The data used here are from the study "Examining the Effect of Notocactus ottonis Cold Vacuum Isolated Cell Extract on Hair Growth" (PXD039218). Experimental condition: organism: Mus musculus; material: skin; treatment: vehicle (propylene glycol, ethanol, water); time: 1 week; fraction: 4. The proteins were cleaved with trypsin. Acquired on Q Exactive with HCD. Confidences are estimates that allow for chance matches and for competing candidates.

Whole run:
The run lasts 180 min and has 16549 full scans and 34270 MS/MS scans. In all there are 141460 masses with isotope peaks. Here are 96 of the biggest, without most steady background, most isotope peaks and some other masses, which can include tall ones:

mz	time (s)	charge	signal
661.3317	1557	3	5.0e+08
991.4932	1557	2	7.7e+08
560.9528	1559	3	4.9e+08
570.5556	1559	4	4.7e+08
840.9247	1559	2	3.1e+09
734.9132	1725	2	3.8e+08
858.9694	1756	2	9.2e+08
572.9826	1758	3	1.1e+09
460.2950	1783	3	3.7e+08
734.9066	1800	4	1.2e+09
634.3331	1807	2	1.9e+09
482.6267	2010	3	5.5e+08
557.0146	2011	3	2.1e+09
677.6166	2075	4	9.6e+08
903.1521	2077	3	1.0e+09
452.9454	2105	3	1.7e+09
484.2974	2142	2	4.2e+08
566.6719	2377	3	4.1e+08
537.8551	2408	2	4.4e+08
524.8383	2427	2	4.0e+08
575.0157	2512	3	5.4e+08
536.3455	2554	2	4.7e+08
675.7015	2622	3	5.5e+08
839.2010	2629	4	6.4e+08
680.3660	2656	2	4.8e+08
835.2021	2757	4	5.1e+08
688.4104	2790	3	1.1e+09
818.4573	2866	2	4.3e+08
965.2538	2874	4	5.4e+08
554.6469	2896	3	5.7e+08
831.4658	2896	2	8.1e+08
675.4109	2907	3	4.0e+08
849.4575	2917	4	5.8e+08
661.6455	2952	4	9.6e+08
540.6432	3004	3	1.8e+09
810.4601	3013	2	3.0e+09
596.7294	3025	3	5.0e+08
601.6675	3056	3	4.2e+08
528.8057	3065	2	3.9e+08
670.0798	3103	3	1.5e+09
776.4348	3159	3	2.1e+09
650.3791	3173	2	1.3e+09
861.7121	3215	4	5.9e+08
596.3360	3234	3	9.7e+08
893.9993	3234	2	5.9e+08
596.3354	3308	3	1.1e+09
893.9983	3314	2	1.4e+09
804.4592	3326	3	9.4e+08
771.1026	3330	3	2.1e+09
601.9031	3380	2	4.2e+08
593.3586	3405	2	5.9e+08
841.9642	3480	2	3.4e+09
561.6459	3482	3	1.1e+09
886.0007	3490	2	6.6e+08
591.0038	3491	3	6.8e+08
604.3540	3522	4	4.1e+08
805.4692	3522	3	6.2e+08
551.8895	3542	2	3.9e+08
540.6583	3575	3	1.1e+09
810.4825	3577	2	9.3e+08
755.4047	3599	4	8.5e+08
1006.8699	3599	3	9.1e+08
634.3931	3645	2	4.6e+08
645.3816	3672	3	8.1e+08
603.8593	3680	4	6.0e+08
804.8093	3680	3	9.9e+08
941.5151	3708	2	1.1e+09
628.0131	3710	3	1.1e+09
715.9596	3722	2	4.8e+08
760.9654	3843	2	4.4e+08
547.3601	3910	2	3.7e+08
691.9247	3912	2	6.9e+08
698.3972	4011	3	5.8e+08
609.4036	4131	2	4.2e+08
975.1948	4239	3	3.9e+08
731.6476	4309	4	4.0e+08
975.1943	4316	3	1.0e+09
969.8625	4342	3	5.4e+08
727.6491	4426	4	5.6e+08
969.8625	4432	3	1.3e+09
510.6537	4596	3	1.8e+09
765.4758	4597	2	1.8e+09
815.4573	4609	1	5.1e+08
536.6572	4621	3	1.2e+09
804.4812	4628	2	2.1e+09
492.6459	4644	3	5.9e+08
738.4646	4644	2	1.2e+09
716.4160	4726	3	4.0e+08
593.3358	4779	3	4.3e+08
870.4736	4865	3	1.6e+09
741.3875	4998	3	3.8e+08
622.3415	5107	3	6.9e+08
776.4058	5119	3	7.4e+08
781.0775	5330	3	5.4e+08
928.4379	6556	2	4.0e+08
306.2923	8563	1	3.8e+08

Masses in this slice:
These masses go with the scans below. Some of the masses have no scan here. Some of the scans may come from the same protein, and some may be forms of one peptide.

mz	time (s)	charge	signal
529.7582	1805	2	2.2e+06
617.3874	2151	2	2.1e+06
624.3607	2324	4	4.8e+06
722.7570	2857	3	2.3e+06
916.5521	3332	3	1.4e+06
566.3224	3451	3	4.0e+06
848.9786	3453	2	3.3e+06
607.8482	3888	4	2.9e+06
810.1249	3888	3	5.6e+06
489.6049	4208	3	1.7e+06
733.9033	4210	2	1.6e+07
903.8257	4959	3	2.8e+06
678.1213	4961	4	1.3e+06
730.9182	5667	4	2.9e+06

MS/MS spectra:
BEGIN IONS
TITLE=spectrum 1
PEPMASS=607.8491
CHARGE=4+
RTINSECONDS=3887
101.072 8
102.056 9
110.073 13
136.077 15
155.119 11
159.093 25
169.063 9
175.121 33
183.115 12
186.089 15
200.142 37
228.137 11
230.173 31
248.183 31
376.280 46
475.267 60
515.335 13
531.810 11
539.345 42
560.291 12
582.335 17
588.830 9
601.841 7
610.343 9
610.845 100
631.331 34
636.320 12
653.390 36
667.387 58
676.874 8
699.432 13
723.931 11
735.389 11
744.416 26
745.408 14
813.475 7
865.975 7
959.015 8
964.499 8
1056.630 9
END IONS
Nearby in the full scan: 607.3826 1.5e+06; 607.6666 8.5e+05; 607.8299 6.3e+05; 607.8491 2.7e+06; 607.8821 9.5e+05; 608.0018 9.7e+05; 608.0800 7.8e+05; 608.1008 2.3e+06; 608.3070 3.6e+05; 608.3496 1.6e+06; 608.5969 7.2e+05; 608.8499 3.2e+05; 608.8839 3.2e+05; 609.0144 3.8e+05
Best candidate: [TMT6plex]-SK[TMT6plex]C[Carbamidomethyl]DITGLIEGQEYK[TMT6plex]
Confidence: 90%
From: Titin (Ttn, A2ASS6, Mus musculus)
Annotated peaks:
y(1): 376.280
y(2): 539.345
b(4)^2: 475.267
b(5)^2: 531.810
b(6)^2: 582.335
b(7)^2: 610.845
b(8)^2: 667.387
b(9)^2: 723.931
y(6)-H2O: 964.499
b(7)-H2O^2: 601.841
int GQ: 186.089
Q immonium: 101.072
E immonium: 102.056
Y immonium: 136.077
cleaved tag: 230.173

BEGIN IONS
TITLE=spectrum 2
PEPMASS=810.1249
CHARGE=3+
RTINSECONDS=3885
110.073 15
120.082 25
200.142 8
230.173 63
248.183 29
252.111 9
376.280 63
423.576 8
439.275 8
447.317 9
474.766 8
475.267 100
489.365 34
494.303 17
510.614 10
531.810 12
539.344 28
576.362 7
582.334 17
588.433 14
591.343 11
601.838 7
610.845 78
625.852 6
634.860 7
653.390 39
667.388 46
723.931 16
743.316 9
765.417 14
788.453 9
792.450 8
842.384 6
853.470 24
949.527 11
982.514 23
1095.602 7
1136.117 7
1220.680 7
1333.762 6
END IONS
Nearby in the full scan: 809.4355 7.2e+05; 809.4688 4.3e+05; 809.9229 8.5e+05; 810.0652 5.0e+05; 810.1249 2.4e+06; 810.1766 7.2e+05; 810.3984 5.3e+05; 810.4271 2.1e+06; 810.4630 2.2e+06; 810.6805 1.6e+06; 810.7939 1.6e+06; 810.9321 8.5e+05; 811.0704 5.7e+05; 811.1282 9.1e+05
The same neutral mass as scan 1, at another charge and at about the same time. Recurring here: scan 1's b(4)^2, b(5)^2, b(6)^2, b(7)^2, b(8)^2, b(9)^2, y(1) and y(2).
Best candidate: [TMT6plex]-SK[TMT6plex]C[Carbamidomethyl]DITGLIEGQEYK[TMT6plex]
Confidence: 99%
From: Titin (Ttn, A2ASS6, Mus musculus)
Annotated peaks:
y(1): 376.280
y(2): 539.344
y(5): 853.470
y(6): 982.514
y(7): 1095.602
b(4): 949.527
b(4)^2: 475.267
b(5)^2: 531.810
b(6)^2: 582.334
b(7): 1220.680
b(7)^2: 610.845
b(8): 1333.762
b(8)^2: 667.388
b(9)^2: 723.931
b(10)^2: 788.453
b(7)-H2O^2: 601.838
cleaved tag: 230.173

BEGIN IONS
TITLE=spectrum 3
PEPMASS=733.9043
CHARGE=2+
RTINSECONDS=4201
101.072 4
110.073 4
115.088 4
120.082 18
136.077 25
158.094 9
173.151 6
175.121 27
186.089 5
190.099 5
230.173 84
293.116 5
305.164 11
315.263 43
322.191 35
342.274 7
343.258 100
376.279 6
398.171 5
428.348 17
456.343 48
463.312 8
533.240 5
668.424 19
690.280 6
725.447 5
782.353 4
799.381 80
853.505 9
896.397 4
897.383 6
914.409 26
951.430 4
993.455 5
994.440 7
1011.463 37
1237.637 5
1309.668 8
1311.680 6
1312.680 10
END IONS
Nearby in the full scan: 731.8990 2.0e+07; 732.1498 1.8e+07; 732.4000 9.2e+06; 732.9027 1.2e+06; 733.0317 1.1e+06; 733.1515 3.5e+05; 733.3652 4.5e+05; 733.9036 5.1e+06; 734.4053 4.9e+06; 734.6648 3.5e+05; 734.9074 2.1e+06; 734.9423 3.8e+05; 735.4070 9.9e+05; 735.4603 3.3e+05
Best candidate: [TMT6plex]-LIPN[Deamidated]GQYEFR
Confidence: 99%
From: Titin (Ttn, A2ASS6, Mus musculus)
Annotated peaks:
y(1): 175.121
y(2): 322.191
y(6): 799.381
y(7): 914.409
y(8): 1011.463
b(1): 343.258
b(2): 456.343
b(4): 668.424
b(5): 725.447
b(6): 853.505
y(1)-NH3: 158.094
y(2)-NH3: 305.164
y(6)-NH3: 782.353
y(7)-H2O: 896.397
y(7)-NH3: 897.383
y(8)-H2O: 993.455
y(8)-NH3: 994.440
a(1): 315.263
a(2): 428.348
int GQ: 186.089
int YE: 293.116
int PN[Deamidated]GQ: 398.171
int PN[Deamidated]GQYE: 690.280
Q immonium: 101.072
F immonium: 120.082
Y immonium: 136.077
cleaved tag: 230.173

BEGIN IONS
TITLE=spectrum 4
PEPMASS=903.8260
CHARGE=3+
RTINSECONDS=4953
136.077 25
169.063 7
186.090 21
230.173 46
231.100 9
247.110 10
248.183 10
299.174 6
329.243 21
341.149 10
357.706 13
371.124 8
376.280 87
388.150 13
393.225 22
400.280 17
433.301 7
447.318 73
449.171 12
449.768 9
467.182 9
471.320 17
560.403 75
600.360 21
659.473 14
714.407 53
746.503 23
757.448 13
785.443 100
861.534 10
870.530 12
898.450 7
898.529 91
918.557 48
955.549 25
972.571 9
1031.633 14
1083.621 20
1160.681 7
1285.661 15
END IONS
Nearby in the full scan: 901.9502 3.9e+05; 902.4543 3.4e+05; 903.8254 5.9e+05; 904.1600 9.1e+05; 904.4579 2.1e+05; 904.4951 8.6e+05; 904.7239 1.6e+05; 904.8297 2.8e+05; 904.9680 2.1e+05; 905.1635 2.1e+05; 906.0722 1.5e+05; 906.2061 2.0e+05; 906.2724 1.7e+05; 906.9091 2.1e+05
Best candidate: [TMT6plex]-VAAENAIGQSDYTEIGDSVLAK[TMT6plex]
Confidence: 99%
From: Titin (Ttn, A2ASS6, Mus musculus)
Annotated peaks:
y(1): 376.280
y(2): 447.318
y(3): 560.403
y(4): 659.473
y(5): 746.503
y(6): 861.534
y(7): 918.557
y(8): 1031.633
y(9): 1160.681
b(1): 329.243
b(2): 400.280
b(3): 471.320
b(4): 600.360
b(5): 714.407
b(6): 785.443
b(7): 898.529
b(8): 955.549
b(9): 1083.621
b(11): 1285.661
a(6): 757.448
a(7): 870.530
int NA: 186.090
int TE: 231.100
int NAI: 299.174
int GQSD: 388.150
int SDYT: 467.182
Y immonium: 136.077
cleaved tag: 230.173

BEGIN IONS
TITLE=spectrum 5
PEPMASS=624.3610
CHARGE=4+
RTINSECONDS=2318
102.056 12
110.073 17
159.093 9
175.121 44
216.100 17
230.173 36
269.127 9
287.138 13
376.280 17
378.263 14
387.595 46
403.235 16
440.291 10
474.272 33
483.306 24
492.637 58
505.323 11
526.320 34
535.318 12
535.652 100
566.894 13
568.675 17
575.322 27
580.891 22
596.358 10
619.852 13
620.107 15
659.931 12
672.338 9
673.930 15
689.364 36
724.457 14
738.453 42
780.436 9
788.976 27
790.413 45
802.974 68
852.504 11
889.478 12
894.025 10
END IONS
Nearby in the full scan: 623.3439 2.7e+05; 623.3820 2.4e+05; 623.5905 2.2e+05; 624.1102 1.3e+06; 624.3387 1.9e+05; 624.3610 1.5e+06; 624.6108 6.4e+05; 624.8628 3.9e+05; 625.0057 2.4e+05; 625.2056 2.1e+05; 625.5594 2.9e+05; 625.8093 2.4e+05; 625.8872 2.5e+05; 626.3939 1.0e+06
Best candidate: [TMT6plex]-K[TMT6plex]K[TMT6plex]SEWEEVTNTAVER at M+1
Confidence: 99%
From: Titin (Ttn, A2ASS6, Mus musculus)
Annotated peaks:
y(1): 175.121
y(3): 403.235
y(4): 474.272
y(5): 575.322
y(6): 689.364
y(7): 790.413
y(8): 889.478
b(4)^2: 580.891
b(4)^3: 387.595
b(5)^2: 673.930
b(6)^2: 738.453
b(6)^3: 492.637
b(7)^2: 802.974
b(7)^3: 535.652
b(8)^2: 852.504
b(8)^3: 568.675
y(2)-NH3: 287.138
y(6)-NH3: 672.338
b(9)-H2O^2: 894.025
parent-NH3^4: 619.852
int TN: 216.100
E immonium: 102.056
W immonium: 159.093
cleaved tag: 230.173
parent-NH3^4 iso1: 620.107

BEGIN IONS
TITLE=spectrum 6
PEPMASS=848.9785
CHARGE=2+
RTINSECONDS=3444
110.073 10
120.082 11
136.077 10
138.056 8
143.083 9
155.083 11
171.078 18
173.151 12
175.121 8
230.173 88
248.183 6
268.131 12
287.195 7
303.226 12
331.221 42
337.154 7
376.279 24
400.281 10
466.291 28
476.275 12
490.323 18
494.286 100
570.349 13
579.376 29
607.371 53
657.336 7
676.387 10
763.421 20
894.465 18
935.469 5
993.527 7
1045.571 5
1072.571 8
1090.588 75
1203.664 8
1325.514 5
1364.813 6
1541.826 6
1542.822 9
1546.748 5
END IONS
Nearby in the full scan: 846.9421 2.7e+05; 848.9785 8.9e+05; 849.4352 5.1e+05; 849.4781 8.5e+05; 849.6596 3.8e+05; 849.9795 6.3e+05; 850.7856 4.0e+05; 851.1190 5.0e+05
Best candidate: [TMT6plex]-TYIPVMSGENK[TMT6plex]
Confidence: 99%
From: Titin (Ttn, A2ASS6, Mus musculus)
Annotated peaks:
y(1): 376.279
y(2): 490.323
y(4): 676.387
y(5): 763.421
y(6): 894.465
y(7): 993.527
y(8): 1090.588
y(9): 1203.664
b(1): 331.221
b(2): 494.286
b(3): 607.371
y(8)-H2O: 1072.571
b(2)-H2O: 476.275
a(1): 303.226
a(2): 466.291
a(3): 579.376
Y immonium: 136.077
cleaved tag: 230.173

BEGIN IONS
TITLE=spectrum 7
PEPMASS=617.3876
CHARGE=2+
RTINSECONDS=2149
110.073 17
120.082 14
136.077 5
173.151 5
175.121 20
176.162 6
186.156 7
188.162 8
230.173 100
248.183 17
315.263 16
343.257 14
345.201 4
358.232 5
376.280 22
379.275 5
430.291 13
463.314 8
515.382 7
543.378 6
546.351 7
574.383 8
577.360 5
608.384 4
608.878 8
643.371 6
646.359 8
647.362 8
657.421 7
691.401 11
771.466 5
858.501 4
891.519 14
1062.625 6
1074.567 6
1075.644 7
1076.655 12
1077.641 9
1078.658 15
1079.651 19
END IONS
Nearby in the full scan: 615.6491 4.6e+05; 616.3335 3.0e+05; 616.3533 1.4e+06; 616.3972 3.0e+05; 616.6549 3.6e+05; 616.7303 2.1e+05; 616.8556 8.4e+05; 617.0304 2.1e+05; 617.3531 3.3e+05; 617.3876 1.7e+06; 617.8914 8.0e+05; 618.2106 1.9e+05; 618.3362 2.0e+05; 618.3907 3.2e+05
Best candidate: [TMT6plex]-LSINNSK[TMT6plex]
Confidence: 98%
From: Titin (Ttn, A2ASS6, Mus musculus)
Annotated peaks:
y(1): 376.280
y(2): 463.314
y(3): 577.360
y(4): 691.401
y(6): 891.519
b(1): 343.257
b(2): 430.291
b(3): 543.378
b(4): 657.421
b(5): 771.466
b(6): 858.501
a(1): 315.263
a(3): 515.382
parent-H2O^2: 608.384
parent-NH3^2: 608.878
cleaved tag: 230.173

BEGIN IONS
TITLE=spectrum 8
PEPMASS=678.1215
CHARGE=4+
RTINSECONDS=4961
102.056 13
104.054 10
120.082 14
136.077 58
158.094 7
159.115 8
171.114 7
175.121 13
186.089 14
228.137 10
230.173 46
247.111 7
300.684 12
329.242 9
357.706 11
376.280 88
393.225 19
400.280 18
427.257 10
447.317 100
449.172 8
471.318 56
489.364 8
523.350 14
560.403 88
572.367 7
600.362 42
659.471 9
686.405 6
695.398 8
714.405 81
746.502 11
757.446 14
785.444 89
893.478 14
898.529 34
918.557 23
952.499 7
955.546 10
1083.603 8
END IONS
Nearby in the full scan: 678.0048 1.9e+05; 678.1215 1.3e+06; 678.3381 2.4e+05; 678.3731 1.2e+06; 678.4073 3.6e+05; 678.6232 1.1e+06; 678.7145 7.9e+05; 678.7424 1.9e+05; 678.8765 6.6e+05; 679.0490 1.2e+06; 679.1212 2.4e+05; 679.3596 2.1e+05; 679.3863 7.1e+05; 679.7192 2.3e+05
The same neutral mass as scan 4, in a different charge state and at about the same time. Shared peaks include scan 4's b(8), b(9), y(1), y(2), y(3), y(4), y(5) and y(7).
Best candidate: [TMT6plex]-VAAENAIGQSDYTEIGDSVLAK[TMT6plex]
Confidence: 99%
From: Titin (Ttn, A2ASS6, Mus musculus)
Annotated peaks:
y(1): 376.280
y(2): 447.317
y(3): 560.403
y(4): 659.471
y(5): 746.502
y(7): 918.557
b(1): 329.242
b(2): 400.280
b(3): 471.318
b(4): 600.362
b(5): 714.405
b(6): 785.444
b(7): 898.529
b(8): 955.546
b(9): 1083.603
a(4): 572.367
a(6): 757.446
int NA-CO: 158.094
int IG: 171.114
int NA: 186.089
E immonium: 102.056
Y immonium: 136.077
cleaved tag: 230.173

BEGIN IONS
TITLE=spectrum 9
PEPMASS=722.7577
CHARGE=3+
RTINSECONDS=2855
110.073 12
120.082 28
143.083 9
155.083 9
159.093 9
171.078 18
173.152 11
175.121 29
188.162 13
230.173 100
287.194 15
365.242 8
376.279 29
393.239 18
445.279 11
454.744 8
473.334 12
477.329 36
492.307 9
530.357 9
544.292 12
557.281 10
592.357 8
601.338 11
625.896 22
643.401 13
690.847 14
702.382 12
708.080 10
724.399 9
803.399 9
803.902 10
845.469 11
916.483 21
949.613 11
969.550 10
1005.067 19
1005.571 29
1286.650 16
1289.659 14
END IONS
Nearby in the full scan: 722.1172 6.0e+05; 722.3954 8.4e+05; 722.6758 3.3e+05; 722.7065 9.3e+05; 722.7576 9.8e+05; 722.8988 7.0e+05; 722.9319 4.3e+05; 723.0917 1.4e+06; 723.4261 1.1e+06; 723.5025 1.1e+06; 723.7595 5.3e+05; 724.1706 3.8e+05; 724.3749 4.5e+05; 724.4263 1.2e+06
Best candidate: [TMT6plex]-GWQTVDTTVK[TMT6plex]DTK[TMT6plex]
Confidence: 99%
From: Titin (Ttn, A2ASS6, Mus musculus)
Annotated peaks:
y(1): 376.279
y(2): 477.329
y(3): 592.357
y(4): 949.613
y(7)^2: 625.896
b(1): 287.194
b(3): 601.338
b(4): 702.382
b(6): 916.483
b(11)^2: 845.469
a(2): 445.279
W immonium: 159.093
cleaved tag: 230.173

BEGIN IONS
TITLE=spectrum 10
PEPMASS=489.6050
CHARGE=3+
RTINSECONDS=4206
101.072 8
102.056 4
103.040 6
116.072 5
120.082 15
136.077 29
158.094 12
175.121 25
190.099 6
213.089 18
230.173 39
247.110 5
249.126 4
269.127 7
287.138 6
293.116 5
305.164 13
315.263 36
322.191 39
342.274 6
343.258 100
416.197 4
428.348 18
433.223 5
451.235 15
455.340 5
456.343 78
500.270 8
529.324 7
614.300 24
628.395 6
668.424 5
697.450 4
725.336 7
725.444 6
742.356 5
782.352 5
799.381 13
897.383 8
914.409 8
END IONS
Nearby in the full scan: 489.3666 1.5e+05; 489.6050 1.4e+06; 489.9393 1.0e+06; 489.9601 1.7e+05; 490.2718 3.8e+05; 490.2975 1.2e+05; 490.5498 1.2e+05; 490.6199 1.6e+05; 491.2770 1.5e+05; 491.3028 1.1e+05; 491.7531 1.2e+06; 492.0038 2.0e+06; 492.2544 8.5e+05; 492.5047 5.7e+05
The same neutral mass as scan 3, at another charge and at about the same time. The peaks in common include that scan's b(1), b(2), b(4), b(5), y(1), y(2), y(6) and y(7).
Best candidate: [TMT6plex]-LIPN[Deamidated]GQYEFR
Confidence: 99%
From: Titin (Ttn, A2ASS6, Mus musculus)
Annotated peaks:
y(1): 175.121
y(2): 322.191
y(3): 451.235
y(4): 614.300
y(5): 742.356
y(6): 799.381
y(7): 914.409
b(1): 343.258
b(2): 456.343
b(4): 668.424
b(5): 725.444
y(1)-NH3: 158.094
y(2)-NH3: 305.164
y(3)-H2O: 433.223
y(5)-NH3: 725.336
y(6)-NH3: 782.352
y(7)-NH3: 897.383
a(1): 315.263
a(2): 428.348
a(5): 697.450
int PN[Deamidated]: 213.089
int YE: 293.116
Q immonium: 101.072
E immonium: 102.056
F immonium: 120.082
Y immonium: 136.077
cleaved tag: 230.173

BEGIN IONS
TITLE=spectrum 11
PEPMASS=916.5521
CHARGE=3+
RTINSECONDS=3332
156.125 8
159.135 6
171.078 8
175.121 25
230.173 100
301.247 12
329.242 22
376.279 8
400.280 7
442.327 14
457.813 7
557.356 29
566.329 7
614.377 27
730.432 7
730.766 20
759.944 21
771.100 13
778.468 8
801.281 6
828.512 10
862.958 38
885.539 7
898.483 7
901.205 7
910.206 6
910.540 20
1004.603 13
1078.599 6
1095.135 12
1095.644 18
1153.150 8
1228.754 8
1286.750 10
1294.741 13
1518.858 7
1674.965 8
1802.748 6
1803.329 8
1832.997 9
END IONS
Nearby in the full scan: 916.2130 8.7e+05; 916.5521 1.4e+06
Best candidate: [TMT6plex]-VIDK[TMT6plex]PTDTLNITK[TMT6plex]EEVSR at M+2
Confidence: 90%
From: Titin (Ttn, A2ASS6, Mus musculus)
Annotated peaks:
y(1): 175.121
y(11)^2: 759.944
y(15)^2: 1095.135
y(15)^3: 730.432
b(1): 329.242
b(2): 442.327
b(3): 557.356
b(4)^2: 457.813
b(7)^2: 614.377
b(10)^2: 778.468
b(12)^2: 885.539
y(9)-H2O: 1286.750
a(1): 301.247
parent-NH3^3: 910.206
cleaved tag: 230.173
y(15)^3 iso1: 730.766
parent-NH3^3 iso1: 910.540
y(15)^2 iso1: 1095.644

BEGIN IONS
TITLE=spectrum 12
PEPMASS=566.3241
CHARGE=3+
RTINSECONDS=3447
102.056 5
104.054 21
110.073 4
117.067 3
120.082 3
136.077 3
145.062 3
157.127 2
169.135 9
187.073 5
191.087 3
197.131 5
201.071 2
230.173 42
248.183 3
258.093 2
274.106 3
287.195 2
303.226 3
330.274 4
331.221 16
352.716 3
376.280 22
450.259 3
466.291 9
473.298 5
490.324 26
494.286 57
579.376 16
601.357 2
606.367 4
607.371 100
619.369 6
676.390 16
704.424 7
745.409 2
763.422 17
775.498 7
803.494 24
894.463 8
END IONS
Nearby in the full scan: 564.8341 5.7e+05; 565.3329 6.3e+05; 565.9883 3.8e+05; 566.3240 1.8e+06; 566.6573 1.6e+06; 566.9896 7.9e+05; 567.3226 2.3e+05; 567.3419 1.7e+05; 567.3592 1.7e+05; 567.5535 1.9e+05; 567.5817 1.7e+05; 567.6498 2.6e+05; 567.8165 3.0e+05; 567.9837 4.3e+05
Same neutral mass as scan 6, at another charge and at about the same time. Recurring here: that scan's b(1), b(2), b(3), y(1), y(2), y(4), y(5) and y(6).
Best candidate: [TMT6plex]-TYIPVMSGENK[TMT6plex]
Confidence: 99%
From: Titin (Ttn, A2ASS6, Mus musculus)
Annotated peaks:
y(1): 376.280
y(2): 490.324
y(3): 619.369
y(4): 676.390
y(5): 763.422
y(6): 894.463
b(1): 331.221
b(2): 494.286
b(3): 607.371
b(4): 704.424
b(5): 803.494
y(2)-NH3: 473.298
y(3)-H2O: 601.357
y(5)-H2O: 745.409
a(1): 303.226
a(2): 466.291
a(3): 579.376
a(5): 775.498
int SG-CO: 117.067
int SG: 145.062
int PV-CO: 169.135
int GE: 187.073
int PV: 197.131
int SGE: 274.106
E immonium: 102.056
M immonium: 104.054
Y immonium: 136.077
cleaved tag: 230.173

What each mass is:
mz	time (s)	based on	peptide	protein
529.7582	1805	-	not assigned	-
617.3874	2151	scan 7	[TMT6plex]-LSINNSK[TMT6plex]	Ttn
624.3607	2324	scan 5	[TMT6plex]-K[TMT6plex]K[TMT6plex]SEWEEVTNTAVER at M+1	Ttn
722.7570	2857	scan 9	[TMT6plex]-GWQTVDTTVK[TMT6plex]DTK[TMT6plex]	Ttn
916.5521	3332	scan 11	[TMT6plex]-VIDK[TMT6plex]PTDTLNITK[TMT6plex]EEVSR at M+2	Ttn
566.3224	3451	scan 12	[TMT6plex]-TYIPVMSGENK[TMT6plex]	Ttn
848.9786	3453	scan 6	[TMT6plex]-TYIPVMSGENK[TMT6plex]	Ttn
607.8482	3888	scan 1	[TMT6plex]-SK[TMT6plex]C[Carbamidomethyl]DITGLIEGQEYK[TMT6plex]	Ttn
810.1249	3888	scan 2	[TMT6plex]-SK[TMT6plex]C[Carbamidomethyl]DITGLIEGQEYK[TMT6plex]	Ttn
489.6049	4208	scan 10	[TMT6plex]-LIPN[Deamidated]GQYEFR	Ttn
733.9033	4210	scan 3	[TMT6plex]-LIPN[Deamidated]GQYEFR	Ttn
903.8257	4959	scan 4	[TMT6plex]-VAAENAIGQSDYTEIGDSVLAK[TMT6plex]	Ttn
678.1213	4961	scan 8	[TMT6plex]-VAAENAIGQSDYTEIGDSVLAK[TMT6plex]	Ttn
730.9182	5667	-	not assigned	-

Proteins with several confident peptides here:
- Scans 1, 2, 3, 4, 5, 6, 7, 8, 9, 10, 11 and 12: 8 peptides of Titin (Ttn, A2ASS6, Mus musculus). These scans cover residues 15918-15930, 15946-15967, 16314-16324, 16543-16549, 17041-17055, 17227-17244, 17331-17345 and 17352-17361 of its 35213 residues.